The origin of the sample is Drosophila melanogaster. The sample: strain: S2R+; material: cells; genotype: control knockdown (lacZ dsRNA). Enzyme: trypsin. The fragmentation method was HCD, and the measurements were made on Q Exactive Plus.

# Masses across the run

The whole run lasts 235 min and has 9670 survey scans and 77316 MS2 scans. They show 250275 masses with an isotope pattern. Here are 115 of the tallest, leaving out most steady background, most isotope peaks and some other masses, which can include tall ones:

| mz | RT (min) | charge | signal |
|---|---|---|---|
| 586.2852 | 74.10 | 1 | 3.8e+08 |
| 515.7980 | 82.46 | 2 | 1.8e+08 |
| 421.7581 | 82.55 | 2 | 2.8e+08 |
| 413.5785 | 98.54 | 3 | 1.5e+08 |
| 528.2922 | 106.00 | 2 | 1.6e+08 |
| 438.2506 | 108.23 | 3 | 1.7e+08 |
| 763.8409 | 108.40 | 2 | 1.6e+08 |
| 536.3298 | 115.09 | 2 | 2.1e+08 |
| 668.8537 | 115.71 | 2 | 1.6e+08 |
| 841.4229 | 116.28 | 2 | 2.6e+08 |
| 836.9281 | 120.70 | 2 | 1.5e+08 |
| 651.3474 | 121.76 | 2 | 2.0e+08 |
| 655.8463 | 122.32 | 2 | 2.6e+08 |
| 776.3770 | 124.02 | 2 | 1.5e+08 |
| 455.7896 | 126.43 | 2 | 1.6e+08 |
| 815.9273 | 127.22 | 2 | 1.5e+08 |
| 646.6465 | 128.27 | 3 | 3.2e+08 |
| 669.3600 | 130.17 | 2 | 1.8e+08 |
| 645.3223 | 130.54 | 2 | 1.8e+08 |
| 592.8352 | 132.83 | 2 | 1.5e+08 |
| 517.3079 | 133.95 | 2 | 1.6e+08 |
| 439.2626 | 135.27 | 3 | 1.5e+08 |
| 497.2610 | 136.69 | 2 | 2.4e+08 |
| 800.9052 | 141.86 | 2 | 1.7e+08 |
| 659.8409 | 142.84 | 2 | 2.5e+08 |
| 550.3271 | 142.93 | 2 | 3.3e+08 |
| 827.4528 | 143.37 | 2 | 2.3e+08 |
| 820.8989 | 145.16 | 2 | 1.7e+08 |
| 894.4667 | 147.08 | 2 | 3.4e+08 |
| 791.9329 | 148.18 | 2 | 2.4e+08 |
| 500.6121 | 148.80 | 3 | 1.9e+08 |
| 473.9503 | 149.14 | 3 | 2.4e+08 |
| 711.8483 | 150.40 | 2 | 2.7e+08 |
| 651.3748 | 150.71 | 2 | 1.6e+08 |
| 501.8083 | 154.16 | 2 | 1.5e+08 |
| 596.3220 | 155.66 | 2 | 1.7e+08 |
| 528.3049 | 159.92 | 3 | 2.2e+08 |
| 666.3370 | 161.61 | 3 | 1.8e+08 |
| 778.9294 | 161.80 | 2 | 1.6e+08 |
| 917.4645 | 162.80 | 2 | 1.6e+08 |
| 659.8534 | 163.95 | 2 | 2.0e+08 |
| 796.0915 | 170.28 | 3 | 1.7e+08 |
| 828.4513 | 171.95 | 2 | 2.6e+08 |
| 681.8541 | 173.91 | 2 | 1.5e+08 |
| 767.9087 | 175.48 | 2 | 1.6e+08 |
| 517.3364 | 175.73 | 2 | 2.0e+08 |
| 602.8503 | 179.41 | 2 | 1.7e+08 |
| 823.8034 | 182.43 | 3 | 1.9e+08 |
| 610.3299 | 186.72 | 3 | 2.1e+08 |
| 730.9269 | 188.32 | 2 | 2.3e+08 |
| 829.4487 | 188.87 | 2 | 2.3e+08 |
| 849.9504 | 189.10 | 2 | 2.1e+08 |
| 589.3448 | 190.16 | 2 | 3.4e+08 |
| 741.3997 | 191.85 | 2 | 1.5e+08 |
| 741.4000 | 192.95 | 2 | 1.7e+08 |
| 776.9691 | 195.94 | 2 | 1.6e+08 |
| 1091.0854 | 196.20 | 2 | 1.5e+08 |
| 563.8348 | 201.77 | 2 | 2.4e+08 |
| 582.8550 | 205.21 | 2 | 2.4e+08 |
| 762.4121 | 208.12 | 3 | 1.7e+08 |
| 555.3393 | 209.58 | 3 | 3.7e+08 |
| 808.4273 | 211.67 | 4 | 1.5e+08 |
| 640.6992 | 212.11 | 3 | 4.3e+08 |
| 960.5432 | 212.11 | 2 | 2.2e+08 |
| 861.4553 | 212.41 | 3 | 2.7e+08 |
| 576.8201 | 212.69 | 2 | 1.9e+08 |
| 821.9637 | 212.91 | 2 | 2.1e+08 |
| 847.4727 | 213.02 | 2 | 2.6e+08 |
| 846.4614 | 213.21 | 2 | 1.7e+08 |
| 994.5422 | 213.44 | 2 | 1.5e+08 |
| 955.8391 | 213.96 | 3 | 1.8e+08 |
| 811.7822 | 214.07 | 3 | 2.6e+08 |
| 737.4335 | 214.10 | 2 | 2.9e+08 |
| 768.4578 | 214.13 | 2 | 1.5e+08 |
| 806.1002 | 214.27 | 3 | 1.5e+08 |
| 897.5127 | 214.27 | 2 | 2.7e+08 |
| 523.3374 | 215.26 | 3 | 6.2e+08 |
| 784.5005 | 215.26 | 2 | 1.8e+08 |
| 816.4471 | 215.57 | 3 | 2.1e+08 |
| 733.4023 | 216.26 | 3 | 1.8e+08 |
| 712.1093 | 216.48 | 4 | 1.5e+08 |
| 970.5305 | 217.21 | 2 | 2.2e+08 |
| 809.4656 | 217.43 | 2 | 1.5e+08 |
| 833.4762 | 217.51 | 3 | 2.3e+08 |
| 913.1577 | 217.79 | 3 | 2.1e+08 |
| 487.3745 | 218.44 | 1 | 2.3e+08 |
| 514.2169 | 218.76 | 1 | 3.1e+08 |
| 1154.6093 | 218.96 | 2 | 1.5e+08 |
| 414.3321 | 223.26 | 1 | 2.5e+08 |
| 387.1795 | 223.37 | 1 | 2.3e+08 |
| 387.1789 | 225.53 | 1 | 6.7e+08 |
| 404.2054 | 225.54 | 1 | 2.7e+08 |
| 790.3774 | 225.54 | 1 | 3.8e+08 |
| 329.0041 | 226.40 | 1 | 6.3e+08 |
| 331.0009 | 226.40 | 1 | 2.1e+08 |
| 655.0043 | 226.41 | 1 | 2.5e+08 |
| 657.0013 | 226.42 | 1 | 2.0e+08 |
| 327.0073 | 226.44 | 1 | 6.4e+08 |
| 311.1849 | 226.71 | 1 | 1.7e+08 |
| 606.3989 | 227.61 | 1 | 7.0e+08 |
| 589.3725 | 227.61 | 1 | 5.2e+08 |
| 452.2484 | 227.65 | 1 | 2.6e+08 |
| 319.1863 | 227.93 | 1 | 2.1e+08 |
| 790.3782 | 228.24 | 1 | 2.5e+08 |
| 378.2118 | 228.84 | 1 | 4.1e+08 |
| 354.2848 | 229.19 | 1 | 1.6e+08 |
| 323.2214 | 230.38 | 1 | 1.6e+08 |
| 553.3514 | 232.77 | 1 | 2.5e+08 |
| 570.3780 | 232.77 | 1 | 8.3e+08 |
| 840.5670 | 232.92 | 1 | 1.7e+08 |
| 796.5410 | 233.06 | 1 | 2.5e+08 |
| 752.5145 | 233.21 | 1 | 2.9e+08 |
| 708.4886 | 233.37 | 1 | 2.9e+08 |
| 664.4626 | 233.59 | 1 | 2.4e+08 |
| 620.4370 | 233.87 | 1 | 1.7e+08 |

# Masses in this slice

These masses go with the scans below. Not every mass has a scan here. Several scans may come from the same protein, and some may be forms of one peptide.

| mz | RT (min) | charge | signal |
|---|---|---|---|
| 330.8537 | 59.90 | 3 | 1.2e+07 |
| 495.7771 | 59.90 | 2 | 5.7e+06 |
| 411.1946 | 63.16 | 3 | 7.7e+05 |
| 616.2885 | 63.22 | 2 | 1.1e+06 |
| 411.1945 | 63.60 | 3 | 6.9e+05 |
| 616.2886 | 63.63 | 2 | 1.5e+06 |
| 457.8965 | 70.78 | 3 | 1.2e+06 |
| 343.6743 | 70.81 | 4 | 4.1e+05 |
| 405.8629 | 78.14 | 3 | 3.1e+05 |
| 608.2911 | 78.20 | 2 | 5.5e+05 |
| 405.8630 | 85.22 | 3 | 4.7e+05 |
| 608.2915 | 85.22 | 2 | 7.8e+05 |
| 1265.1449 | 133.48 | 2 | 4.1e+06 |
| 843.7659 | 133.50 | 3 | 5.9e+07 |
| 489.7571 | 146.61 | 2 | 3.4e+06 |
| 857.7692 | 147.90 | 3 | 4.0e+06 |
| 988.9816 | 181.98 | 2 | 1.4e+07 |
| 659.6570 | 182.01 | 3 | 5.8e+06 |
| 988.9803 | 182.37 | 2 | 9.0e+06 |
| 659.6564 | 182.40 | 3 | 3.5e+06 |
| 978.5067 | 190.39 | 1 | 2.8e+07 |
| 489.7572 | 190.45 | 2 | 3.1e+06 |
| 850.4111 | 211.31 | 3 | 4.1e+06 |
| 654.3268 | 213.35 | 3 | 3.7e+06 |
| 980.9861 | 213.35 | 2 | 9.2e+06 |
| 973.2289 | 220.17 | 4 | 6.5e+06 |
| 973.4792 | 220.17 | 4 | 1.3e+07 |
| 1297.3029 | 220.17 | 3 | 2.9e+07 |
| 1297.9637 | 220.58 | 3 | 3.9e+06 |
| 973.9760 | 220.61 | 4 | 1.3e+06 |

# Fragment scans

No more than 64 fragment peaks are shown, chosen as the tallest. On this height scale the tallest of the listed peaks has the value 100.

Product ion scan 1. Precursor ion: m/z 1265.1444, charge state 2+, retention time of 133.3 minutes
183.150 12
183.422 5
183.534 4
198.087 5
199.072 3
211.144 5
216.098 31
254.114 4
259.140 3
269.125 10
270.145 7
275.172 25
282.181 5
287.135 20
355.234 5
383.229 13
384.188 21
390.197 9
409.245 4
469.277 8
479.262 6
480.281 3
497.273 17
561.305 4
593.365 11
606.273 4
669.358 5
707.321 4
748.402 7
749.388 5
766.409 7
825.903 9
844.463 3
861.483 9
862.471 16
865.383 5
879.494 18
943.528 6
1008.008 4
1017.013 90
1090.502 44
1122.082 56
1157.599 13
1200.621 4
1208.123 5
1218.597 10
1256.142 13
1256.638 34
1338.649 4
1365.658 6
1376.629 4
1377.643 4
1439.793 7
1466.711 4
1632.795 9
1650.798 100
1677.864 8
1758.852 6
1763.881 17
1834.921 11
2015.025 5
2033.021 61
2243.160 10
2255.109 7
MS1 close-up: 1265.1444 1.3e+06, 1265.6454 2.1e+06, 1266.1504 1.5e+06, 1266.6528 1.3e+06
Ions assigned: {"183.15": "int. PI-28", "198.09": "b2-18", "199.07": "b2-17", "211.14": "int. PI", "216.10": "b2", "259.14": "a3", "269.13": "b3-18", "270.15": "int. TAP", "275.17": "y3", "282.18": "int. API", "287.14": "b3", "383.23": "int. TAPI", "384.19": "b4", "390.20": "y4", "409.25": "int. PIPT", "469.28": "a5", "479.26": "b5-18", "480.28": "int. PIPTA", "497.27": "b5", "561.31": "int. PSTFK", "593.37": "int. PIPTAL", "606.27": "y6", "707.32": "y7", "748.40": "b8-18", "749.39": "b8-17", "766.41": "b8", "825.90": "y16(2+)", "861.48": "b9-18", "862.47": "b9-17", "865.38": "y9", "879.49": "b9", "1008.01": "y20-18(2+)", "1017.01": "y20(2+)", "1090.50": "y11", "1122.08": "y22(2+)", "1157.60": "y23(2+)", "1208.12": "y24(2+)", "1218.60": "y12", "1256.14": "prec-18(2+)", "1256.64": "prec-17(2+)", "1365.66": "y13", "1439.79": "b14", "1466.71": "y14", "1632.80": "y16-18", "1650.80": "y16", "1763.88": "y17", "1834.92": "y18", "2015.03": "y20-18", "2033.02": "y20", "2243.16": "y22", "2255.11": "b22"}
Putative peptide: NTAPIPTALPSTFKPQGTTSEDGAK [99%]
Protein: 26S proteasome non-ATPase regulatory subunit 1 (Rpn2, Q9V3P6)

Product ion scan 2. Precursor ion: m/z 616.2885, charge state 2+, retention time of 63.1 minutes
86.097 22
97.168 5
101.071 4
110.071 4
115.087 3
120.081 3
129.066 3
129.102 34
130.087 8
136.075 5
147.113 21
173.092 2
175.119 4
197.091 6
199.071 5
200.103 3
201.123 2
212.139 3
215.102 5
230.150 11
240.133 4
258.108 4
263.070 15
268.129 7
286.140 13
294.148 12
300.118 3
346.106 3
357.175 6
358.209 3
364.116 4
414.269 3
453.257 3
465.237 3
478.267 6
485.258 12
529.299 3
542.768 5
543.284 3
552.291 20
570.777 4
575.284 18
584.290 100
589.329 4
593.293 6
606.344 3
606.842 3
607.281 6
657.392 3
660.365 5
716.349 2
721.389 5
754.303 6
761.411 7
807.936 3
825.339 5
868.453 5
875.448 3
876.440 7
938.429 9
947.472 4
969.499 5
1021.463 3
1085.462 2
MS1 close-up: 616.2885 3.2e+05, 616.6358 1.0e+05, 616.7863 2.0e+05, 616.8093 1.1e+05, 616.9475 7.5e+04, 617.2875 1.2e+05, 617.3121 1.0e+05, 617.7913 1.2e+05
Ions assigned: {"86.10": "Imm-L/I", "120.08": "Imm-F", "129.10": "y1-18", "130.09": "y1-17", "147.11": "y1", "199.07": "b2-64", "230.15": "y2-64", "263.07": "b2", "294.15": "y2", "300.12": "b3-64", "346.11": "b3-18", "364.12": "b3", "414.27": "y4-64", "453.26": "y8-64(2+)", "478.27": "y4", "485.26": "y8(2+)", "529.30": "y5-64", "542.77": "y9(2+)", "575.28": "y5-18", "584.29": "prec-64(2+)", "593.29": "y5", "607.28": "prec-18(2+)", "657.39": "y6-64", "721.39": "y6", "754.30": "b6", "825.34": "b7", "868.45": "y7", "938.43": "b8", "969.50": "y8", "1021.46": "b9-64", "1085.46": "b9"}
Putative peptide: M(ox)DTFKDAIM(ox)K [99%]
Protein: 26S proteasome non-ATPase regulatory subunit 1 (Rpn2, Q9V3P6)

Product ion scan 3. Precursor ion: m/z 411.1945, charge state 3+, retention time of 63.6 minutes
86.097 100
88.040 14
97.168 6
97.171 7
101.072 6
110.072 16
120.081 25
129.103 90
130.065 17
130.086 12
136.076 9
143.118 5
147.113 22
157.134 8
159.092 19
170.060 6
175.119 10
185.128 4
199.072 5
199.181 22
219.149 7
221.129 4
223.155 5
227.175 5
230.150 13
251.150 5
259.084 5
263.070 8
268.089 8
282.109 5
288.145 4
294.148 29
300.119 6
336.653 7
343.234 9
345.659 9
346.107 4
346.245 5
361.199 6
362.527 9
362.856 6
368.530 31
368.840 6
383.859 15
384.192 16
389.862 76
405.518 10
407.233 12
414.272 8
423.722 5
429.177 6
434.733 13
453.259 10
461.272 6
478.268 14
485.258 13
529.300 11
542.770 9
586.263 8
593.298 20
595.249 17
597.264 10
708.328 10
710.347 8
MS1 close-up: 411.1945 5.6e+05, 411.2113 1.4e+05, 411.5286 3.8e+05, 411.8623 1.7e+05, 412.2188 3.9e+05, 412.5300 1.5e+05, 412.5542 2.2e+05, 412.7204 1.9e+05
Same neutral mass as scan 2, at another charge. Recurring here: that scan's b2, y1, y2, y4, y5, y8(2+) and y9(2+).
Ions assigned: {"86.10": "Imm-L/I", "88.04": "Imm-D", "120.08": "Imm-F", "129.10": "y1-18", "130.09": "y1-17", "147.11": "y1", "199.07": "b2-64", "230.15": "y2-64", "263.07": "b2", "288.15": "y5-18(2+)", "294.15": "y2", "300.12": "b3-64", "343.23": "y3-64", "346.11": "b3-18", "361.20": "y6(2+)", "389.86": "prec-64(3+)", "405.52": "prec-17(3+)", "407.23": "y3", "414.27": "y4-64", "434.73": "y7(2+)", "453.26": "y8-64(2+)", "478.27": "y4", "485.26": "y8(2+)", "529.30": "y5-64", "542.77": "y9(2+)", "593.30": "y5"}
Putative peptide: M(ox)DTFKDAIM(ox)K [99%]
Protein: 26S proteasome non-ATPase regulatory subunit 1 (Rpn2, Q9V3P6)

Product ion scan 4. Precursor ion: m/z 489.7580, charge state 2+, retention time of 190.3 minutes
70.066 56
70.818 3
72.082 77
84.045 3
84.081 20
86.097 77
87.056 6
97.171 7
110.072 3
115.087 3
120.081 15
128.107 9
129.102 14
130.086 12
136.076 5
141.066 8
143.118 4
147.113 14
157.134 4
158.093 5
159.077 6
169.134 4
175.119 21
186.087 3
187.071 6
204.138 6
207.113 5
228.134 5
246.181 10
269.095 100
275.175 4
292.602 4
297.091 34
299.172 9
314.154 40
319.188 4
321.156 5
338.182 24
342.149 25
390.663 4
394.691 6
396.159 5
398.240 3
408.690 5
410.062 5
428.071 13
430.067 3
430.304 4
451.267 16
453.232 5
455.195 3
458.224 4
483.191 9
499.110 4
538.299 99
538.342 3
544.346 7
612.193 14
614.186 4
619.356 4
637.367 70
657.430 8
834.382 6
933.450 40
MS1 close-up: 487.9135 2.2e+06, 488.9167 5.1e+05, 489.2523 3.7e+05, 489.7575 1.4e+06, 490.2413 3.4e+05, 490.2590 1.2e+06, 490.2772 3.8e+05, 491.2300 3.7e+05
Ions assigned: {"72.08": "Imm-V", "86.10": "Imm-L/I", "136.08": "Imm-Y", "158.09": "y1-17", "175.12": "y1", "314.15": "a2", "319.19": "y5(2+)", "321.16": "y2-17", "338.18": "y2", "342.15": "b2", "451.27": "y3", "538.30": "y4", "619.36": "y5-18", "637.37": "y5"}
Putative peptide: C(nem)LVSLYR [99%]
Protein: 26S proteasome non-ATPase regulatory subunit 1 (Rpn2, Q9V3P6)

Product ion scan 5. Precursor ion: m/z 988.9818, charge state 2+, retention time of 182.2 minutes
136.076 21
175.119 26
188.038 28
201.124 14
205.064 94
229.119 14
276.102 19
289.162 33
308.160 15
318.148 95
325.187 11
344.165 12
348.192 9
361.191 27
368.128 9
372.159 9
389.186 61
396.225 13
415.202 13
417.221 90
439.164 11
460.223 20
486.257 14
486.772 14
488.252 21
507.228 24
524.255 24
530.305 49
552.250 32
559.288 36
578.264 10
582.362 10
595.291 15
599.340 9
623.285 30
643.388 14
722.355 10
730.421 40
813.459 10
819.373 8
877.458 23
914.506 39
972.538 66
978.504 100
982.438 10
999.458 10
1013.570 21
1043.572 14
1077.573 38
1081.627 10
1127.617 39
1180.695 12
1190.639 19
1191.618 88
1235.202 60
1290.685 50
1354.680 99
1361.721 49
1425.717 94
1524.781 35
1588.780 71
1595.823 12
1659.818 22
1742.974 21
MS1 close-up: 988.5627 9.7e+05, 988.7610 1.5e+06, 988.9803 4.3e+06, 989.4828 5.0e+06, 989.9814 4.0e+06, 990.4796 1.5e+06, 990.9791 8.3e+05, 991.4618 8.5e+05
Ions assigned: {"136.08": "Imm-Y", "175.12": "y1", "201.12": "int. VT", "205.06": "b2", "289.16": "y2", "318.15": "b3", "325.19": "b4-64", "348.19": "int. LAY", "361.19": "a4", "389.19": "b4", "417.22": "y3", "488.25": "b5-64", "524.26": "a5", "530.31": "y4", "552.25": "b5", "559.29": "b6-64", "595.29": "a6", "623.29": "b6", "643.39": "y5", "722.36": "b7-64", "730.42": "y6", "813.46": "y7-64", "877.46": "y7", "914.51": "y8-64", "978.50": "y8", "982.44": "b9-17", "999.46": "b9", "1013.57": "y9-64", "1077.57": "y9", "1127.62": "y10-64", "1191.62": "y10", "1290.69": "y11-64", "1354.68": "y11", "1361.72": "y12-64", "1425.72": "y12", "1524.78": "y13-64", "1588.78": "y13", "1595.82": "y14-64", "1659.82": "y14"}
Putative peptide: GM(ox)LAYAYNVTM(ox)SLIQNR [99%]
Protein: 26S proteasome non-ATPase regulatory subunit 1 (Rpn2, Q9V3P6)

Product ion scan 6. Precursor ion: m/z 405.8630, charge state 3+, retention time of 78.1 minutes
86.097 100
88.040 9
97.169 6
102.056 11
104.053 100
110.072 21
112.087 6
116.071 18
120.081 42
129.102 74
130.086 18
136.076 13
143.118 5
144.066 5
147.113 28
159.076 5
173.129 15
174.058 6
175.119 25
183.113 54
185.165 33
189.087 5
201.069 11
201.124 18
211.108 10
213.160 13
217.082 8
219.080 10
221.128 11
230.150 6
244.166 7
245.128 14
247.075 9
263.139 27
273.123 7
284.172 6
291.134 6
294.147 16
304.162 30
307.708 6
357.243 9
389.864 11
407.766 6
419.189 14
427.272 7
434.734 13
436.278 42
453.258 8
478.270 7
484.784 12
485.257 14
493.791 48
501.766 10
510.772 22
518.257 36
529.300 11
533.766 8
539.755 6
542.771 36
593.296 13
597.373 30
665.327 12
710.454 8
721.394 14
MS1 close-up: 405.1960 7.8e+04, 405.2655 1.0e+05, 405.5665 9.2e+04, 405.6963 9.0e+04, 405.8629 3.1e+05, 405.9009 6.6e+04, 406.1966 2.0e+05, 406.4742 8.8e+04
Compared with scan 3, this peptide measures about 15.99 Da lighter. Shared peaks include scan 3's y1, y2, y4, y5, y7(2+), y8(2+) and y9(2+). Moved by the same mass: that scan's b2 to 247.08.
Ions assigned: {"86.10": "Imm-L/I", "88.04": "Imm-D", "104.05": "Imm-M", "120.08": "Imm-F", "129.10": "y1-18", "130.09": "y1-17", "147.11": "y1", "219.08": "a2", "230.15": "y2-64", "247.08": "b2", "294.15": "y2", "434.73": "y7(2+)", "453.26": "y8-64(2+)", "478.27": "y4", "485.26": "y8(2+)", "510.77": "y9-64(2+)", "529.30": "y5-64", "533.77": "y9-18(2+)", "542.77": "y9(2+)", "593.30": "y5", "721.39": "y6"}
Putative peptide: MDTFKDAIM(ox)K [99%]
Protein: 26S proteasome non-ATPase regulatory subunit 1 (Rpn2, Q9V3P6)

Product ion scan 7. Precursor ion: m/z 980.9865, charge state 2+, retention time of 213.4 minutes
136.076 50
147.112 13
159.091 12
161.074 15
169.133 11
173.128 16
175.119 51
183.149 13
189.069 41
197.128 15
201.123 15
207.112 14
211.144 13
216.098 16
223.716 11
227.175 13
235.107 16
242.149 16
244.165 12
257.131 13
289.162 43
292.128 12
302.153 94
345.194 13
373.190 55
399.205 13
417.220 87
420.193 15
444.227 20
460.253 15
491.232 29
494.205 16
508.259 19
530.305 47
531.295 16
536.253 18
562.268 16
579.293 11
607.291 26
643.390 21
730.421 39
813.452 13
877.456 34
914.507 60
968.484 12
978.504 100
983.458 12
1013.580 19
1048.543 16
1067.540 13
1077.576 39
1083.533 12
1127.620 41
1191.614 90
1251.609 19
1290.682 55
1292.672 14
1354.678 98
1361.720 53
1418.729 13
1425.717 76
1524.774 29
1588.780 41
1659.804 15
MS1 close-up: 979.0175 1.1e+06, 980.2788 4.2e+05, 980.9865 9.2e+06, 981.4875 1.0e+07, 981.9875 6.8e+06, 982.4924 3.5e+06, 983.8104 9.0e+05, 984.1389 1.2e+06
Against scan 5, the neutral mass is about 15.99 Da lighter. Recurring here: scan 5's y7, y8, y9, y10, y11, y12, y13 and y14. Shifted by that mass: that scan's b2 to 189.07, b3 to 302.15, b4 to 373.19, b5 to 536.25, b6 to 607.29.
Ions assigned: {"136.08": "Imm-Y", "161.07": "a2", "173.13": "int. VT-28", "175.12": "y1", "189.07": "b2", "201.12": "int. VT", "207.11": "int. AY-28", "227.18": "int. LI", "235.11": "int. AY", "242.15": "int. IQ", "289.16": "y2", "302.15": "b3", "345.19": "a4", "373.19": "b4", "417.22": "y3", "508.26": "a5", "530.31": "y4", "536.25": "b5", "579.29": "a6", "607.29": "b6", "643.39": "y5", "730.42": "y6", "877.46": "y7", "914.51": "y8-64", "978.50": "y8", "983.46": "b9", "1013.58": "y9-64", "1077.58": "y9", "1127.62": "y10-64", "1191.61": "y10", "1290.68": "y11-64", "1354.68": "y11", "1361.72": "y12-64", "1425.72": "y12", "1524.77": "y13-64", "1588.78": "y13", "1659.80": "y14"}
Putative peptide: GMLAYAYNVTM(ox)SLIQNR [99%]
Protein: 26S proteasome non-ATPase regulatory subunit 1 (Rpn2, Q9V3P6)

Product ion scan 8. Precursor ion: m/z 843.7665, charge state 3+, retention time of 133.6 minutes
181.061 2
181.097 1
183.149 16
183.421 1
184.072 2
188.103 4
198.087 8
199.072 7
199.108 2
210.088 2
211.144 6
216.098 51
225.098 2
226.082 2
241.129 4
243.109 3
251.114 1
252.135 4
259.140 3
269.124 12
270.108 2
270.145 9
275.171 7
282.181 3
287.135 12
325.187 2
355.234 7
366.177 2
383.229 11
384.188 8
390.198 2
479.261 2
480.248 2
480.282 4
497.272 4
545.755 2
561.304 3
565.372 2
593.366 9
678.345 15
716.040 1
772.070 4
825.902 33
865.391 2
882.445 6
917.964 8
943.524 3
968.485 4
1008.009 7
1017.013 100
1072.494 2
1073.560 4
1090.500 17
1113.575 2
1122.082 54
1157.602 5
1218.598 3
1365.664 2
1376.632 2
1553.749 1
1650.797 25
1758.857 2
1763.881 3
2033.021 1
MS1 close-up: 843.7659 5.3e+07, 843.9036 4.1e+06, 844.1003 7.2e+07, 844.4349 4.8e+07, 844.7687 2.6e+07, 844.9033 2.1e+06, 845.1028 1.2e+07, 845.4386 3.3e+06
Same neutral mass as scan 1, at another charge and at about the same time. The peaks in common include scan 1's y13, y16, y16(2+), y17, y20, y20(2+), y22(2+) and y23(2+).
Ions assigned: {"181.10": "int. PT-18", "183.15": "int. PI-28", "188.10": "a2", "198.09": "b2-18", "199.07": "b2-17", "199.11": "int. PT", "211.14": "int. PI", "216.10": "b2", "252.14": "int. TAP-18", "259.14": "a3", "269.12": "b3-18", "270.11": "b3-17", "270.15": "int. TAP", "275.17": "y3", "282.18": "int. API", "287.14": "b3", "366.18": "b4-18", "383.23": "int. TAPI", "384.19": "b4", "390.20": "y4", "479.26": "b5-18", "480.25": "b5-17", "480.28": "int. PIPTA", "497.27": "b5", "545.76": "y11(2+)", "561.30": "int. PSTFK", "593.37": "int. PIPTAL", "678.35": "b7-17", "772.07": "y23(3+)", "825.90": "y16(2+)", "865.39": "y9", "882.45": "y17(2+)", "917.96": "y18(2+)", "968.49": "y19(2+)", "1008.01": "y20-18(2+)", "1017.01": "y20(2+)", "1072.49": "y11-18", "1073.56": "y21(2+)", "1090.50": "y11", "1113.58": "y22-17(2+)", "1122.08": "y22(2+)", "1157.60": "y23(2+)", "1218.60": "y12", "1365.66": "y13", "1553.75": "y15", "1650.80": "y16", "1763.88": "y17", "2033.02": "y20"}
Putative peptide: NTAPIPTALPSTFKPQGTTSEDGAK [99%]
Protein: 26S proteasome non-ATPase regulatory subunit 1 (Rpn2, Q9V3P6)

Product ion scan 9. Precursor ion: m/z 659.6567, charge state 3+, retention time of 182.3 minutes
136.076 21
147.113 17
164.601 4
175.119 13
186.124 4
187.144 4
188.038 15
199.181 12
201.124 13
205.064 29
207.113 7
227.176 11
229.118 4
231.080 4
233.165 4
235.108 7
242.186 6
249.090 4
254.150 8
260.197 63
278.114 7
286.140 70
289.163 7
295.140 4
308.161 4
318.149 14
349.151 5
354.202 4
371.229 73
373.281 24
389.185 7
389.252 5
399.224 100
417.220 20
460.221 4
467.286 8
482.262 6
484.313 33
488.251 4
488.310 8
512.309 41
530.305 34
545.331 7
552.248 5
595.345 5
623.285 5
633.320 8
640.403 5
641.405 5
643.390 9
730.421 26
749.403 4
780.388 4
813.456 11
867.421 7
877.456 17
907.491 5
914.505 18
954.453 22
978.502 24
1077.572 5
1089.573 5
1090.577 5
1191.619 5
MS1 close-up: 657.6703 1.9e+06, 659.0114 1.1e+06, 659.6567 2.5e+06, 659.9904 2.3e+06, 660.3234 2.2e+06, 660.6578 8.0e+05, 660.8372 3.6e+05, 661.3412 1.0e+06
Same neutral mass as scan 5, at another charge and at about the same time. The peaks in common include that scan's y3, y4, y5, y6, y7, y8, y9 and y10.
Ions assigned: {"136.08": "Imm-Y", "175.12": "y1", "205.06": "b2", "254.15": "b3-64", "289.16": "y2", "318.15": "b3", "349.15": "int. AYN", "389.19": "b4", "417.22": "y3", "488.25": "b5-64", "530.31": "y4", "552.25": "b5", "623.29": "b6", "643.39": "y5", "730.42": "y6", "813.46": "y7-64", "877.46": "y7", "914.51": "y8-64", "978.50": "y8", "1077.57": "y9", "1191.62": "y10"}
Putative peptide: GM(ox)LAYAYNVTM(ox)SLIQNR [99%]
Protein: 26S proteasome non-ATPase regulatory subunit 1 (Rpn2, Q9V3P6)

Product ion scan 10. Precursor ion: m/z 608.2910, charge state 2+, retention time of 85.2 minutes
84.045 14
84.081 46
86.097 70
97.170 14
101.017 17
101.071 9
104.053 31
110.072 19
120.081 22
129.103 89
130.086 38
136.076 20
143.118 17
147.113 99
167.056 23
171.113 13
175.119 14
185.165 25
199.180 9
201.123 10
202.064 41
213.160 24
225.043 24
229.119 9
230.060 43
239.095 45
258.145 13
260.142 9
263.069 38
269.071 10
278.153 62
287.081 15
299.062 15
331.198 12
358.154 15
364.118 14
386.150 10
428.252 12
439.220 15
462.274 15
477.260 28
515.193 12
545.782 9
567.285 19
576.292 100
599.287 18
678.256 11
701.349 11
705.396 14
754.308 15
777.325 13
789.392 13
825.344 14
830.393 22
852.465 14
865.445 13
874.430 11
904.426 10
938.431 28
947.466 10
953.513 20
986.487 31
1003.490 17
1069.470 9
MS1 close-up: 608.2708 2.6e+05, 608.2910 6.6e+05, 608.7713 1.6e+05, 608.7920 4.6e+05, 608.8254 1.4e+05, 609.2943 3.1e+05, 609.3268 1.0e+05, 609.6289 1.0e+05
Relative to scan 3, the neutral mass is about 15.99 Da lighter. Recurring here: scan 3's b2 and y1. Moved by the same mass, divided by the ion's charge: that scan's y2 to 278.15, y4 to 462.27, y8(2+) to 477.26.
Ions assigned: {"84.08": "Imm-K-17", "86.10": "Imm-L/I", "104.05": "Imm-M", "120.08": "Imm-F", "129.10": "y1-18", "130.09": "y1-17", "147.11": "y1", "260.14": "y2-18", "263.07": "b2", "278.15": "y2", "364.12": "b3", "428.25": "int. KDAI", "462.27": "y4", "477.26": "y8(2+)", "576.29": "prec-64(2+)", "599.29": "prec-18(2+)", "705.40": "y6", "754.31": "b6", "825.34": "b7", "852.47": "y7", "874.43": "b8-64", "938.43": "b8", "953.51": "y8", "1069.47": "b9"}
Putative peptide: M(ox)DTFKDAIMK [99%]
Protein: 26S proteasome non-ATPase regulatory subunit 1 (Rpn2, Q9V3P6)

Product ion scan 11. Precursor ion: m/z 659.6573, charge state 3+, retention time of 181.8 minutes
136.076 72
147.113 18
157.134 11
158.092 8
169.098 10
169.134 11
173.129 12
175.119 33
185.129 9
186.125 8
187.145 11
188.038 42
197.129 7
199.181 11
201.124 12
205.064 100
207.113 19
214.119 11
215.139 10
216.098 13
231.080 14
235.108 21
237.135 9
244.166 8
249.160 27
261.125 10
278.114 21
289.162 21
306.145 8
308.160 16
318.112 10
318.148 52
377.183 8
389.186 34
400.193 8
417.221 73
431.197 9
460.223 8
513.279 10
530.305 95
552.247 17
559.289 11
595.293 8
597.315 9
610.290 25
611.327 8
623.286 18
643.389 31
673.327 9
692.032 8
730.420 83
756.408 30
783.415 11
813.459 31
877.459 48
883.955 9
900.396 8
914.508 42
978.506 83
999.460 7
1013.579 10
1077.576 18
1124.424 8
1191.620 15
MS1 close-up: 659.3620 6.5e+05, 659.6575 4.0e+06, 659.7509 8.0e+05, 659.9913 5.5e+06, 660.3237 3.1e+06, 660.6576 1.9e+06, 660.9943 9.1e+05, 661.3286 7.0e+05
Same neutral mass as scan 5, in a different charge state and at about the same time. Shared peaks include scan 5's y3, y4, y5, y6, y7, y8, y9 and y10.
Ions assigned: {"136.08": "Imm-Y", "157.13": "int. LA-28", "158.09": "y1-17", "173.13": "int. VT-28", "175.12": "y1", "185.13": "int. LA", "186.13": "int. NV-28", "201.12": "int. VT", "205.06": "b2", "207.11": "int. AY-28", "214.12": "int. NV", "235.11": "int. AY", "261.13": "int. M(ox)L", "278.11": "int. YN", "289.16": "y2", "306.15": "int. AYA", "318.15": "b3", "377.18": "int. YNV", "389.19": "b4", "400.19": "y3-17", "417.22": "y3", "513.28": "y4-17", "530.31": "y4", "552.25": "b5", "559.29": "b6-64", "595.29": "a6", "623.29": "b6", "643.39": "y5", "730.42": "y6", "813.46": "y7-64", "877.46": "y7", "900.40": "b8", "914.51": "y8-64", "978.51": "y8", "999.46": "b9", "1013.58": "y9-64", "1077.58": "y9", "1191.62": "y10"}
Putative peptide: GM(ox)LAYAYNVTM(ox)SLIQNR [99%]
Protein: 26S proteasome non-ATPase regulatory subunit 1 (Rpn2, Q9V3P6)

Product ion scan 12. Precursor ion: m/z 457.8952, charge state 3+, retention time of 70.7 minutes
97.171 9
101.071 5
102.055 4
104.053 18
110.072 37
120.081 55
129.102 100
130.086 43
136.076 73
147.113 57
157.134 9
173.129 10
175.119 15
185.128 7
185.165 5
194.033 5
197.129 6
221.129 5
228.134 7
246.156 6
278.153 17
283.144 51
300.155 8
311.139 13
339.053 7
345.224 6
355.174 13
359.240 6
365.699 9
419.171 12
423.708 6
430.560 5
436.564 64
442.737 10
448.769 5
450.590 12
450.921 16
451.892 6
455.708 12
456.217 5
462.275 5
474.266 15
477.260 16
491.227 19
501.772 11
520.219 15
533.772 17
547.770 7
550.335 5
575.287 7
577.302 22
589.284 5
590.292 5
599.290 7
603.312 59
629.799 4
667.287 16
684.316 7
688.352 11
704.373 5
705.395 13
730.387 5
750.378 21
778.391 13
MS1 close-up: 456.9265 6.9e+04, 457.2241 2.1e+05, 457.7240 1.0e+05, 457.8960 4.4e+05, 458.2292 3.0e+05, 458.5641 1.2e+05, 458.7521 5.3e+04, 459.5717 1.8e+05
Relative to scan 10, this peptide measures about 156.10 Da heavier. Shared peaks include scan 10's y1, y2, y4, y6 and y8(2+). Moved by the same mass: scan 10's b2 to 419.17 (b3 here), b3 to 520.22 (b4 here).
Ions assigned: {"104.05": "Imm-M", "120.08": "Imm-F", "129.10": "y1-18", "130.09": "y1-17", "147.11": "y1", "278.15": "y2", "300.16": "int. DAI", "355.17": "b3-64", "419.17": "b3", "436.56": "prec-64(3+)", "451.89": "prec-18(3+)", "455.71": "b7(2+)", "456.22": "b4-64", "462.28": "y4", "477.26": "y8(2+)", "491.23": "b8(2+)", "520.22": "b4", "547.77": "b9(2+)", "577.30": "y5", "599.29": "y10-18(2+)", "667.29": "b5", "705.40": "y6"}
Putative peptide: RM(ox)DTFKDAIMK [99%]
Protein: 26S proteasome non-ATPase regulatory subunit 1 (Rpn2, Q9V3P6)

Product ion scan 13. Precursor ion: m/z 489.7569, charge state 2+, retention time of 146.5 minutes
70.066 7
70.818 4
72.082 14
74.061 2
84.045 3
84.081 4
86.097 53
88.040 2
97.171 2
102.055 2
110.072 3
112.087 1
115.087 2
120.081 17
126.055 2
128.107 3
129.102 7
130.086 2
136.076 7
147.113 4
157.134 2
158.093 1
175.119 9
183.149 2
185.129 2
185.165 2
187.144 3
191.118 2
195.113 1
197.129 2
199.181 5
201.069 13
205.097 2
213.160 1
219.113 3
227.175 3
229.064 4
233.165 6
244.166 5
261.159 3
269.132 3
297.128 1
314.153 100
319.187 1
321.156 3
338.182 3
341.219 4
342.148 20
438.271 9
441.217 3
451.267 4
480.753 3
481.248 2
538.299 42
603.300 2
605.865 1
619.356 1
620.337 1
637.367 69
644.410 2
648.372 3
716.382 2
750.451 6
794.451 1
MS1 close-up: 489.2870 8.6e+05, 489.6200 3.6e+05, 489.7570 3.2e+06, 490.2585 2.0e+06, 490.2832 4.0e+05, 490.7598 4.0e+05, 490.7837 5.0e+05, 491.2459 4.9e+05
Same precursor as scan 4, but 44 min earlier. Shared peaks include that scan's b2, y1, y2, y3, y4, y5 and y5(2+).
Ions assigned: {"72.08": "Imm-V", "86.10": "Imm-L/I", "112.09": "Imm-R-17", "136.08": "Imm-Y", "158.09": "y1-17", "175.12": "y1", "185.17": "int. LV-28", "201.07": "a1", "213.16": "int. LV", "314.15": "a2", "319.19": "y5(2+)", "321.16": "y2-17", "338.18": "y2", "342.15": "b2", "441.22": "b3", "451.27": "y3", "480.75": "prec-18(2+)", "481.25": "prec-17(2+)", "538.30": "y4", "619.36": "y5-18", "620.34": "y5-17", "637.37": "y5", "750.45": "y6"}
Putative peptide: C(nem)LVSLYR [99%]
Protein: 26S proteasome non-ATPase regulatory subunit 1 (Rpn2, Q9V3P6)

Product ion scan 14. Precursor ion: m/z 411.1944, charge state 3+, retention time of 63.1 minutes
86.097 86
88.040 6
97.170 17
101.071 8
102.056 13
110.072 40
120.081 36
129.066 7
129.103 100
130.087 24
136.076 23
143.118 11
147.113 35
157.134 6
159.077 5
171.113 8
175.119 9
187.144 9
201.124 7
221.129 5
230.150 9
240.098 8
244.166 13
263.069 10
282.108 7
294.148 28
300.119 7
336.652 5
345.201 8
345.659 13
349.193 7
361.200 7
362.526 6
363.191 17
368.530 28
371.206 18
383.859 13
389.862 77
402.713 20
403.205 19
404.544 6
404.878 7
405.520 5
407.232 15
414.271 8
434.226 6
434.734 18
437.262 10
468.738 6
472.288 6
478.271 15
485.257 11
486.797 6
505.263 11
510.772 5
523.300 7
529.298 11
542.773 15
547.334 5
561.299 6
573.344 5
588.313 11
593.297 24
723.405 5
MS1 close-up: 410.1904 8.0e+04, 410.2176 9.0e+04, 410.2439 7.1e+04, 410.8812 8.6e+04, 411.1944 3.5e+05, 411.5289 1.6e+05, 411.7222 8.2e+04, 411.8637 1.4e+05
Same precursor as scan 3 and at about the same time. The peaks in common include that scan's y2, y3, y4, y5, y6(2+), y7(2+), y8(2+) and y9(2+).
Ions assigned: {"86.10": "Imm-L/I", "88.04": "Imm-D", "120.08": "Imm-F", "129.10": "y1-18", "130.09": "y1-17", "147.11": "y1", "230.15": "y2-64", "263.07": "b2", "294.15": "y2", "300.12": "b3-64", "361.20": "y6(2+)", "389.86": "prec-64(3+)", "405.52": "prec-17(3+)", "407.23": "y3", "414.27": "y4-64", "434.73": "y7(2+)", "478.27": "y4", "485.26": "y8(2+)", "510.77": "y9-64(2+)", "529.30": "y5-64", "542.77": "y9(2+)", "593.30": "y5"}
Putative peptide: M(ox)DTFKDAIM(ox)K [99%]
Protein: 26S proteasome non-ATPase regulatory subunit 1 (Rpn2, Q9V3P6)

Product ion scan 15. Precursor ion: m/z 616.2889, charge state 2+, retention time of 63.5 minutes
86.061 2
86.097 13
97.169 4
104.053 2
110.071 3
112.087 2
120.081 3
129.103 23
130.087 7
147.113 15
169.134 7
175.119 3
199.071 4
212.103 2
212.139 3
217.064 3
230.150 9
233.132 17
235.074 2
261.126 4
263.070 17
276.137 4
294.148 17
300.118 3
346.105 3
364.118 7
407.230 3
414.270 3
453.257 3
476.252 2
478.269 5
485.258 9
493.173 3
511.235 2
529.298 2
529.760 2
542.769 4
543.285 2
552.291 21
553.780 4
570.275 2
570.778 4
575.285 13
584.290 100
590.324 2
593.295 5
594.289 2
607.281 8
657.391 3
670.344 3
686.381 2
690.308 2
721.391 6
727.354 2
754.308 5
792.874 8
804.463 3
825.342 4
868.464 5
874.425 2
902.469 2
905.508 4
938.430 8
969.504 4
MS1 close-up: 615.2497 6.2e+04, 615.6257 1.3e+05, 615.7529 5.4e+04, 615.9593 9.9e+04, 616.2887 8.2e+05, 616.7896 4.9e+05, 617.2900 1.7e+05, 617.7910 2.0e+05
Same precursor as scan 2 and at about the same time. Recurring here: scan 2's y2, y4, y5, y6, y7, y8, y8(2+) and y9(2+).
Ions assigned: {"86.10": "Imm-L/I", "104.05": "Imm-M", "120.08": "Imm-F", "129.10": "y1-18", "130.09": "y1-17", "147.11": "y1", "199.07": "b2-64", "230.15": "y2-64", "235.07": "a2", "263.07": "b2", "276.14": "y2-18", "294.15": "y2", "300.12": "b3-64", "346.11": "b3-18", "364.12": "b3", "407.23": "y3", "414.27": "y4-64", "453.26": "y8-64(2+)", "476.25": "y8-18(2+)", "478.27": "y4", "485.26": "y8(2+)", "493.17": "b4-18", "529.30": "y5-64", "542.77": "y9(2+)", "575.29": "y5-18", "584.29": "prec-64(2+)", "593.30": "y5", "607.28": "prec-18(2+)", "657.39": "y6-64", "690.31": "b6-64", "721.39": "y6", "754.31": "b6", "804.46": "y7-64", "825.34": "b7", "868.46": "y7", "874.43": "b8-64", "905.51": "y8-64", "938.43": "b8", "969.50": "y8"}
Putative peptide: M(ox)DTFKDAIM(ox)K [99%]
Protein: 26S proteasome non-ATPase regulatory subunit 1 (Rpn2, Q9V3P6)

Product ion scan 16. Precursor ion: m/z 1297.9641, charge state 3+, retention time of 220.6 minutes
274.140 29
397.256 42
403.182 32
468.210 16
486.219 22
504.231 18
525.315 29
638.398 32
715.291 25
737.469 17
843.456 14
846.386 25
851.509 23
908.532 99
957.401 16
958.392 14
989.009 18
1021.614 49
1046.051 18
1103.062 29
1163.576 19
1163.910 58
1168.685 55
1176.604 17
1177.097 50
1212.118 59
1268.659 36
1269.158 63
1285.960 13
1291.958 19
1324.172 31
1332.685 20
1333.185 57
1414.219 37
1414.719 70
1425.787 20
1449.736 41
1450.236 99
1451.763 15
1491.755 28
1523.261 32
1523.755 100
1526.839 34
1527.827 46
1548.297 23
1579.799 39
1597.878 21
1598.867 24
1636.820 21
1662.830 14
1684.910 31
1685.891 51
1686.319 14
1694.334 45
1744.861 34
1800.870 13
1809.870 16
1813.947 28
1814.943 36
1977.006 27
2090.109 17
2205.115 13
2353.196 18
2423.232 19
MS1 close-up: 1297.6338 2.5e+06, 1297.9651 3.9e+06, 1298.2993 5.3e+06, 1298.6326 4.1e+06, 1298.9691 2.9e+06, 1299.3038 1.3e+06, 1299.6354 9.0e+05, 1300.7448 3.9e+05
Ions assigned: {"274.14": "b3", "397.26": "y3", "403.18": "b4", "486.22": "b5-18", "504.23": "b5", "525.32": "y4", "638.40": "y5", "715.29": "b7-18", "737.47": "y6", "846.39": "b8", "851.51": "y7", "908.53": "y8", "989.01": "y17(2+)", "1021.61": "y9", "1103.06": "y19(2+)", "1168.69": "y10", "1176.60": "y20(2+)", "1177.10": "y20(2+) iso1", "1212.12": "y21(2+)", "1268.66": "y22(2+)", "1269.16": "y22(2+) iso1", "1291.96": "prec-17(3+)", "1324.17": "y23-17(2+)", "1332.69": "y23(2+)", "1333.19": "y23(2+) iso1", "1414.22": "y24(2+)", "1414.72": "y24(2+) iso1", "1425.79": "y12", "1449.74": "y25(2+)", "1450.24": "y25(2+) iso1", "1523.26": "y26(2+)", "1523.76": "y26(2+) iso1", "1526.84": "y13", "1579.80": "y27(2+)", "1597.88": "y14", "1636.82": "y28(2+)", "1684.91": "y15", "1694.33": "y29(2+)", "1744.86": "y30(2+)", "1800.87": "y31-17(2+)", "1813.95": "y16", "1814.94": "y16 iso1", "1977.01": "y17", "2090.11": "y18", "2205.12": "y19", "2423.23": "y21"}
Putative peptide: SSVETN(deam)NLM(ox)AYQIAFDLYESATQEFLGNVLQHLK at M+1 [75%] or SSVETNN(deam)LM(ox)AYQIAFDLYESATQEFLGNVLQHLK at M+1 [15%]
Protein: 26S proteasome non-ATPase regulatory subunit 1 (Rpn2, Q9V3P6)

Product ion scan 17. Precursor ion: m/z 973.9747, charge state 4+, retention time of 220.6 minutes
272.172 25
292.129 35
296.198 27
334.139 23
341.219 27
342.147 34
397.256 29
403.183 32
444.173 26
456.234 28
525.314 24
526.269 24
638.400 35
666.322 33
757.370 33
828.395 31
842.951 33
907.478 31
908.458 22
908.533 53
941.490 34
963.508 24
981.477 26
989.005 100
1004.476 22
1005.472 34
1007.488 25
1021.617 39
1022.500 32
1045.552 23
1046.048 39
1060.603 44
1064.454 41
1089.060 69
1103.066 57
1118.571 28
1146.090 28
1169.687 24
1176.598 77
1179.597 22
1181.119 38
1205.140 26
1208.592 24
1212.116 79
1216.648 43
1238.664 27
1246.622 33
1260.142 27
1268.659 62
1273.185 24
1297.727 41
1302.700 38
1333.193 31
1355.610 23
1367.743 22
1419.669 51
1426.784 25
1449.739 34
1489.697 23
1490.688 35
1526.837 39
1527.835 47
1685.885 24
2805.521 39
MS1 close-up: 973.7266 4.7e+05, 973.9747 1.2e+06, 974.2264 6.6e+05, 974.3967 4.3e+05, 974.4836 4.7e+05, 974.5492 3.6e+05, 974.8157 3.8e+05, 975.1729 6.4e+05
Ions assigned: {"334.14": "int. AFD", "341.22": "int. VLQ", "397.26": "y3", "403.18": "b4", "525.31": "y4", "638.40": "y5", "842.95": "y15(2+)", "907.48": "y16(2+)", "908.53": "y8", "989.01": "y17(2+)", "1021.62": "y9", "1045.55": "y18(2+)", "1046.05": "y18(2+) iso1", "1064.45": "b10", "1103.07": "y19(2+)", "1176.60": "y20(2+)", "1212.12": "y21(2+)", "1260.14": "y22-17(2+)", "1268.66": "y22(2+)", "1297.73": "y11", "1449.74": "y25(2+)", "1526.84": "y13", "1527.84": "y13 iso1"}
Putative peptide: SSVETN(deam)NLM(ox)AYQIAFDLYESATQEFLGNVLQHLK at M+2 [50%] or SSVETNN(deam)LM(ox)AYQIAFDLYESATQEFLGNVLQHLK at M+2 [40%]
Protein: 26S proteasome non-ATPase regulatory subunit 1 (Rpn2, Q9V3P6)

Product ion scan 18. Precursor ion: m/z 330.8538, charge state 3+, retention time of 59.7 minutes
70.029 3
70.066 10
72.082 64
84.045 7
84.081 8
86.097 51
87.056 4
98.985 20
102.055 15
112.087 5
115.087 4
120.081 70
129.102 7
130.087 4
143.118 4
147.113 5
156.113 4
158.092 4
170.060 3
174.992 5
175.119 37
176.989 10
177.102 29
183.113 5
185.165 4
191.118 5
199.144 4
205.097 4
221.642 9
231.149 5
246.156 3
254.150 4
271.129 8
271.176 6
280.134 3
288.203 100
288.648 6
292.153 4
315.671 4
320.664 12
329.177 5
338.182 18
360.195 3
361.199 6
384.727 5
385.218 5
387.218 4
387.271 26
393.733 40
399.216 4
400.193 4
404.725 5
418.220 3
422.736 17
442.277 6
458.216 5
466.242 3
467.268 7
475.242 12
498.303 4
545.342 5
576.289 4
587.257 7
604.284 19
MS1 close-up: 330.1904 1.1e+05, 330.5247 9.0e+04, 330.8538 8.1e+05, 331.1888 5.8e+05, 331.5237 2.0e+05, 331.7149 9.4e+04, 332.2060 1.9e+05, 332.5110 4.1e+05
Ions assigned: {"72.08": "Imm-V", "84.05": "Imm-E-18", "86.10": "Imm-L/I", "87.06": "Imm-N", "102.06": "Imm-E", "112.09": "Imm-R-17", "120.08": "Imm-F", "158.09": "y1-17", "175.12": "y1", "177.10": "a2", "205.10": "b2", "271.18": "y2-17", "288.20": "y2", "361.20": "b3", "384.73": "y6-18(2+)", "385.22": "y6-17(2+)", "387.27": "y3", "393.73": "y6(2+)", "400.19": "int. RNE", "418.22": "int. FRN", "458.22": "b4-17", "467.27": "y7(2+)", "475.24": "b4", "498.30": "y4-18", "576.29": "a5", "587.26": "b5-17", "604.28": "b5"}
Putative peptide: GFRNEVLR [99%]
Protein: 26S proteasome non-ATPase regulatory subunit 1 (Rpn2, Q9V3P6)

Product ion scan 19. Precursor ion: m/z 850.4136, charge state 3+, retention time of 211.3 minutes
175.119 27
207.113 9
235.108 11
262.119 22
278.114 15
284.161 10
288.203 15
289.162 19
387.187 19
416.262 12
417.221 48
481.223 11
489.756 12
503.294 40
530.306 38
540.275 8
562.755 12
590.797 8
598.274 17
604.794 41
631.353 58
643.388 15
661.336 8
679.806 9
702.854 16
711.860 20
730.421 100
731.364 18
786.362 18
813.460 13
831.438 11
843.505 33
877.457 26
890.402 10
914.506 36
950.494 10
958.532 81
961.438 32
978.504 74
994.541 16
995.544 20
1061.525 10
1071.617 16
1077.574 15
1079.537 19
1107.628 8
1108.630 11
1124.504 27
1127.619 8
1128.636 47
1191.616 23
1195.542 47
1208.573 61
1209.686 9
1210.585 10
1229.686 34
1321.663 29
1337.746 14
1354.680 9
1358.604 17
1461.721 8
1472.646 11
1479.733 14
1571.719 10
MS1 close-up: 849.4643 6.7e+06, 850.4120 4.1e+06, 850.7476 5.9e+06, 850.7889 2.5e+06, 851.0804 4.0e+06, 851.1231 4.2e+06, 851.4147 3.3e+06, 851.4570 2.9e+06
Compared with scan 11, the neutral mass is about 572.27 Da heavier. Shared peaks include that scan's y3, y4, y5, y6, y7, y8, y9 and y10. Shifted by that mass: that scan's b3 to 890.40 (b8 here), b4 to 961.44 (b9 here), b5 to 1124.50 (b10 here), b6 to 1195.54 (b11 here), b8 to 1472.65 (b13 here).
Ions assigned: {"175.12": "y1", "207.11": "int. AY-28", "235.11": "int. AY", "278.11": "int. YN", "289.16": "y2", "417.22": "y3", "481.22": "b9(2+)", "489.76": "y8(2+)", "530.31": "y4", "562.76": "b10(2+)", "598.27": "b11(2+)", "643.39": "y5", "679.81": "b12(2+)", "730.42": "y6", "786.36": "b14(2+)", "813.46": "y7-64", "877.46": "y7", "890.40": "b8", "914.51": "y8-64", "961.44": "b9", "978.50": "y8", "1077.57": "y9", "1124.50": "b10", "1127.62": "y10-64", "1191.62": "y10", "1195.54": "b11", "1354.68": "y11", "1358.60": "b12", "1472.65": "b13", "1571.72": "b14"}
Putative peptide: SDDVRGM(ox)LAYAYNVTM(ox)SLIQNR [90%]
Protein: 26S proteasome non-ATPase regulatory subunit 1 (Rpn2, Q9V3P6)

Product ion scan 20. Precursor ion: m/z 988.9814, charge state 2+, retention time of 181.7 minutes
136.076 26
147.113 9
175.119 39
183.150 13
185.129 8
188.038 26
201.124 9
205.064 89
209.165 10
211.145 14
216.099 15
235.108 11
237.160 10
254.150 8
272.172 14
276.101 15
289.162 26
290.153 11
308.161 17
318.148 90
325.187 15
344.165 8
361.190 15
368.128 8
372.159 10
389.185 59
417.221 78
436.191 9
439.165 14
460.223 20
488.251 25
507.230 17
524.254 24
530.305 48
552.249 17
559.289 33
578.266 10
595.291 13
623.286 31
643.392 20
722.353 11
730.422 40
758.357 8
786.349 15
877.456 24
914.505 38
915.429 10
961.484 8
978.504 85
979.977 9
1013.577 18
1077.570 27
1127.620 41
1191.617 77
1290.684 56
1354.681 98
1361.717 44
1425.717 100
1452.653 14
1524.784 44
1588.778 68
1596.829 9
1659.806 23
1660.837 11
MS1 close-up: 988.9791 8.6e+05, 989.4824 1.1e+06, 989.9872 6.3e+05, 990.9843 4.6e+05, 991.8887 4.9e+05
The same neutral mass as scan 9, in a different charge state. Shared peaks include scan 9's y3, y4, y5, y6, y7, y8, y9 and y10.
Ions assigned: {"136.08": "Imm-Y", "175.12": "y1", "185.13": "int. LA", "201.12": "int. VT", "205.06": "b2", "235.11": "int. AY", "254.15": "b3-64", "289.16": "y2", "290.15": "a3", "318.15": "b3", "325.19": "b4-64", "361.19": "a4", "389.19": "b4", "417.22": "y3", "488.25": "b5-64", "524.25": "a5", "530.31": "y4", "552.25": "b5", "559.29": "b6-64", "595.29": "a6", "623.29": "b6", "643.39": "y5", "722.35": "b7-64", "730.42": "y6", "758.36": "a7", "786.35": "b7", "877.46": "y7", "914.51": "y8-64", "961.48": "y8-17", "978.50": "y8", "979.98": "prec-18(2+)", "1013.58": "y9-64", "1077.57": "y9", "1127.62": "y10-64", "1191.62": "y10", "1290.68": "y11-64", "1354.68": "y11", "1361.72": "y12-64", "1425.72": "y12", "1524.78": "y13-64", "1588.78": "y13", "1659.81": "y14"}
Putative peptide: GM(ox)LAYAYNVTM(ox)SLIQNR [99%]
Protein: 26S proteasome non-ATPase regulatory subunit 1 (Rpn2, Q9V3P6)

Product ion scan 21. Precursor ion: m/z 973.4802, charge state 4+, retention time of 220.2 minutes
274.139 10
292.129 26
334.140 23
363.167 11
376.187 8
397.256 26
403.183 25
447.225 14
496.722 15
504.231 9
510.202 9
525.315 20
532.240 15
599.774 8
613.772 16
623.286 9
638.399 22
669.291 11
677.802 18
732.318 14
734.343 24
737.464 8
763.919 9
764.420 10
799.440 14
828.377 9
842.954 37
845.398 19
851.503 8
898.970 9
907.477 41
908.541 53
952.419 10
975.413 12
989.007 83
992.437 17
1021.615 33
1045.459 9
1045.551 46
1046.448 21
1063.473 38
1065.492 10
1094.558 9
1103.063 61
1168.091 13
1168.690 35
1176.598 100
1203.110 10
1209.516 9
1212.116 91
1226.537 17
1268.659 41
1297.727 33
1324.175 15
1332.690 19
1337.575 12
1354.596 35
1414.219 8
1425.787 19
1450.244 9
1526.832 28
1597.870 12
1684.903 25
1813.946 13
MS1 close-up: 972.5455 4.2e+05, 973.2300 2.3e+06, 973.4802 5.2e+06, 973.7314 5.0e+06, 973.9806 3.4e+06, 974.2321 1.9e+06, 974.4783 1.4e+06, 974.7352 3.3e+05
Ions assigned: {"274.14": "b3", "292.13": "int. YQ", "334.14": "int. AFD", "363.17": "int. AYQ", "376.19": "int. FDL", "397.26": "y3", "403.18": "b4", "447.23": "int. IAFD", "504.23": "b5", "510.20": "int. M(ox)AYQ", "525.32": "y4", "638.40": "y5", "732.32": "b7", "737.46": "y6", "763.92": "y13(2+)", "764.42": "y13(2+) iso1", "799.44": "y14(2+)", "828.38": "b8-17", "842.95": "y15(2+)", "845.40": "b8", "851.50": "y7", "898.97": "y16-17(2+)", "907.48": "y16(2+)", "975.41": "b9-17", "989.01": "y17(2+)", "992.44": "b9", "1021.62": "y9", "1045.46": "b10-18", "1045.55": "y18(2+)", "1046.45": "b10-17", "1063.47": "b10", "1094.56": "y19-17(2+)", "1103.06": "y19(2+)", "1168.09": "y20-17(2+)", "1168.69": "y10", "1176.60": "y20(2+)", "1203.11": "y21-18(2+)", "1209.52": "b11-17", "1212.12": "y21(2+)", "1226.54": "b11", "1268.66": "y22(2+)", "1297.73": "y11", "1324.18": "y23-17(2+)", "1332.69": "y23(2+)", "1337.58": "b12-17", "1354.60": "b12", "1414.22": "y24(2+)", "1425.79": "y12", "1526.83": "y13", "1597.87": "y14", "1684.90": "y15", "1813.95": "y16"}
Putative peptide: SSVETNNLM(ox)AYQIAFDLYESATQEFLGNVLQHLK at M+1 [99%]
Protein: 26S proteasome non-ATPase regulatory subunit 1 (Rpn2, Q9V3P6)

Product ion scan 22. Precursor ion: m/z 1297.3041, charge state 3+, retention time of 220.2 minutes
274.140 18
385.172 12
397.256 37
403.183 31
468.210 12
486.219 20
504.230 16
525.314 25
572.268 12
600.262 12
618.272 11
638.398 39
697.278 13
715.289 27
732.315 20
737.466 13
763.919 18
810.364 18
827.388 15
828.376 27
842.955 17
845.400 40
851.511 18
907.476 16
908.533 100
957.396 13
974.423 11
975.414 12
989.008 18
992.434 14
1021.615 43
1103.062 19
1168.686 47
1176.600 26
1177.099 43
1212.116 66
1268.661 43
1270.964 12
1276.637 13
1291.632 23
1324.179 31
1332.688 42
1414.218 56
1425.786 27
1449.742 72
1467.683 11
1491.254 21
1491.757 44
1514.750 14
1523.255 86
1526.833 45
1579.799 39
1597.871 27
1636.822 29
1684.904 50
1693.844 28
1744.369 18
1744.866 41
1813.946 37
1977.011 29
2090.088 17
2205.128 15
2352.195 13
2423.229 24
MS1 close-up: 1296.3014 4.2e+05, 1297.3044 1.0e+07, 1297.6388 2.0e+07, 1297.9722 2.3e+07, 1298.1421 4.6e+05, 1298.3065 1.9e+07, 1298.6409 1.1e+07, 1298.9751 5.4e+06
Ions assigned: {"274.14": "b3", "385.17": "b4-18", "397.26": "y3", "403.18": "b4", "486.22": "b5-18", "504.23": "b5", "525.31": "y4", "600.26": "b6-18", "618.27": "b6", "638.40": "y5", "715.29": "b7-17", "732.32": "b7", "737.47": "y6", "763.92": "y13(2+)", "827.39": "b8-18", "828.38": "b8-17", "842.96": "y15(2+)", "845.40": "b8", "851.51": "y7", "907.48": "y16(2+)", "908.53": "y8", "974.42": "b9-18", "975.41": "b9-17", "989.01": "y17(2+)", "992.43": "b9", "1021.62": "y9", "1103.06": "y19(2+)", "1168.69": "y10", "1176.60": "y20(2+)", "1177.10": "y20(2+) iso1", "1212.12": "y21(2+)", "1268.66": "y22(2+)", "1291.63": "prec-17(3+)", "1324.18": "y23-17(2+)", "1332.69": "y23(2+)", "1414.22": "y24(2+)", "1425.79": "y12", "1449.74": "y25(2+)", "1467.68": "b13", "1491.25": "y26-64(2+)", "1491.76": "y26-64(2+) iso1", "1514.75": "y26-17(2+)", "1523.26": "y26(2+)", "1526.83": "y13", "1579.80": "y27(2+)", "1597.87": "y14", "1636.82": "y28(2+)", "1684.90": "y15", "1693.84": "y29(2+)", "1744.37": "y30(2+)", "1744.87": "y30(2+) iso1", "1813.95": "y16", "1977.01": "y17", "2090.09": "y18", "2205.13": "y19", "2352.20": "y20", "2423.23": "y21"}
Putative peptide: SSVETNNLM(ox)AYQIAFDLYESATQEFLGNVLQHLK [99%]
Protein: 26S proteasome non-ATPase regulatory subunit 1 (Rpn2, Q9V3P6)

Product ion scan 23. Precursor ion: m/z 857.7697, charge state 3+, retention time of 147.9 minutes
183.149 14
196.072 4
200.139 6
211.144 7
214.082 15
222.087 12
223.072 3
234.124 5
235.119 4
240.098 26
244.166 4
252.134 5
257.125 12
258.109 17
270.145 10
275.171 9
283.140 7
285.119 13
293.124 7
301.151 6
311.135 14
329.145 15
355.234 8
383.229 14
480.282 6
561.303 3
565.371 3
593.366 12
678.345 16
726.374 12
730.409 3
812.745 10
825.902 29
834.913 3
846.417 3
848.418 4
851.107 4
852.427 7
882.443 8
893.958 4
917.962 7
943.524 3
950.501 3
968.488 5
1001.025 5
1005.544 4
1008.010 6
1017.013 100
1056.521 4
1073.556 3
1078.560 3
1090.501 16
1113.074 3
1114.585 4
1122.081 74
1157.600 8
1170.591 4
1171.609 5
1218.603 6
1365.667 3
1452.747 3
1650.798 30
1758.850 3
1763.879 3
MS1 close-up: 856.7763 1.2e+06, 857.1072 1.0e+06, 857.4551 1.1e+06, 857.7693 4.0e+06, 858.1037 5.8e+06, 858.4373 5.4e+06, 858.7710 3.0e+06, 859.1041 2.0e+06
Compared with scan 8, the neutral mass is about 42.01 Da heavier. The peaks in common include that scan's y17, y17(2+), y18(2+), y19(2+), y20(2+), y21(2+), y22(2+) and y23(2+). Moved by the same mass: that scan's b2 to 258.11, b3 to 329.15.
Ions assigned: {"183.15": "int. PI-28", "200.14": "y2-18", "211.14": "int. PI", "240.10": "b2-18", "252.13": "int. TAP-18", "258.11": "b2", "270.15": "int. TAP", "275.17": "y3", "283.14": "int. PQG", "301.15": "a3", "311.14": "b3-18", "329.15": "b3", "383.23": "int. TAPI", "480.28": "int. PIPTA", "561.30": "int. PSTFK", "593.37": "int. PIPTAL", "825.90": "y16(2+)", "882.44": "y17(2+)", "917.96": "y18(2+)", "968.49": "y19(2+)", "1008.01": "y20-18(2+)", "1017.01": "y20(2+)", "1073.56": "y21(2+)", "1090.50": "y11", "1113.07": "y22-18(2+)", "1122.08": "y22(2+)", "1157.60": "y23(2+)", "1218.60": "y12", "1365.67": "y13", "1650.80": "y16", "1763.88": "y17"}
Putative peptide: (ac)-NTAPIPTALPSTFKPQGTTSEDGAK [85%]
Protein: 26S proteasome non-ATPase regulatory subunit 1 (Rpn2, Q9V3P6)

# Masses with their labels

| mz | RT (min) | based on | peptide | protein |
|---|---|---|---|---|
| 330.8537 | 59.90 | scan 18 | GFRNEVLR | Rpn2 |
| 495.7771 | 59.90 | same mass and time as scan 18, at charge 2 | GFRNEVLR | Rpn2 |
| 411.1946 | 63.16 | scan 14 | M(ox)DTFKDAIM(ox)K | Rpn2 |
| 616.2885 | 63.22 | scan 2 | M(ox)DTFKDAIM(ox)K | Rpn2 |
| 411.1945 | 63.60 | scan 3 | M(ox)DTFKDAIM(ox)K | Rpn2 |
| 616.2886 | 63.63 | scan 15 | M(ox)DTFKDAIM(ox)K | Rpn2 |
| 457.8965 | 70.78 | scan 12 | RM(ox)DTFKDAIMK | Rpn2 |
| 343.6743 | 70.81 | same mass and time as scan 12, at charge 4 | RM(ox)DTFKDAIMK | Rpn2 |
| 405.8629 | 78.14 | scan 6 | MDTFKDAIM(ox)K | Rpn2 |
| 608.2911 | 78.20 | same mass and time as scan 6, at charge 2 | MDTFKDAIM(ox)K | Rpn2 |
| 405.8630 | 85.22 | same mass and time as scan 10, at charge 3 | M(ox)DTFKDAIMK | Rpn2 |
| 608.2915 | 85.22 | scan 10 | M(ox)DTFKDAIMK | Rpn2 |
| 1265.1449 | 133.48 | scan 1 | NTAPIPTALPSTFKPQGTTSEDGAK | Rpn2 |
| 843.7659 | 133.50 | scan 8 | NTAPIPTALPSTFKPQGTTSEDGAK | Rpn2 |
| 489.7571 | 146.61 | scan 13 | C(nem)LVSLYR | Rpn2 |
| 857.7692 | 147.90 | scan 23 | (ac)-NTAPIPTALPSTFKPQGTTSEDGAK | Rpn2 |
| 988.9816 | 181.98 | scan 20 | GM(ox)LAYAYNVTM(ox)SLIQNR | Rpn2 |
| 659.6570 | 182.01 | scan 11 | GM(ox)LAYAYNVTM(ox)SLIQNR | Rpn2 |
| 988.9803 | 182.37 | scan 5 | GM(ox)LAYAYNVTM(ox)SLIQNR | Rpn2 |
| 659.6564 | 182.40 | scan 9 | GM(ox)LAYAYNVTM(ox)SLIQNR | Rpn2 |
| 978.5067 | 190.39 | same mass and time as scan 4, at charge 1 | C(nem)LVSLYR | Rpn2 |
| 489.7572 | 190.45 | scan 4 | C(nem)LVSLYR | Rpn2 |
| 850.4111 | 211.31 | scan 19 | SDDVRGM(ox)LAYAYNVTM(ox)SLIQNR | Rpn2 |
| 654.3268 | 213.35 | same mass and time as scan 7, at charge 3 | GMLAYAYNVTM(ox)SLIQNR | Rpn2 |
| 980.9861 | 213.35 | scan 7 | GMLAYAYNVTM(ox)SLIQNR | Rpn2 |
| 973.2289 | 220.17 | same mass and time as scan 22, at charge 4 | SSVETNNLM(ox)AYQIAFDLYESATQEFLGNVLQHLK | Rpn2 |
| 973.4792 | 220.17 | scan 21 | SSVETNNLM(ox)AYQIAFDLYESATQEFLGNVLQHLK at M+1 | Rpn2 |
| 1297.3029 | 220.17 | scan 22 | SSVETNNLM(ox)AYQIAFDLYESATQEFLGNVLQHLK | Rpn2 |
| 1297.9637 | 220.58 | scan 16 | SSVETN(deam)NLM(ox)AYQIAFDLYESATQEFLGNVLQHLK at M+1 (uncertain) | Rpn2 |
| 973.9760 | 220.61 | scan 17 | SSVETN(deam)NLM(ox)AYQIAFDLYESATQEFLGNVLQHLK at M+2 (uncertain) | Rpn2 |

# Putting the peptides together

- Scans 1, 2, 3, 4, 5, 6, 7, 8, 9, 10, 11, 12, 13, 14, 15, 16, 17, 18, 19, 20, 21, 22 and 23: 8 peptides of 26S proteasome non-ATPase regulatory subunit 1 (Rpn2, Q9V3P6). These scans cover residues 159-206 and 239-297 of its 1020 residues.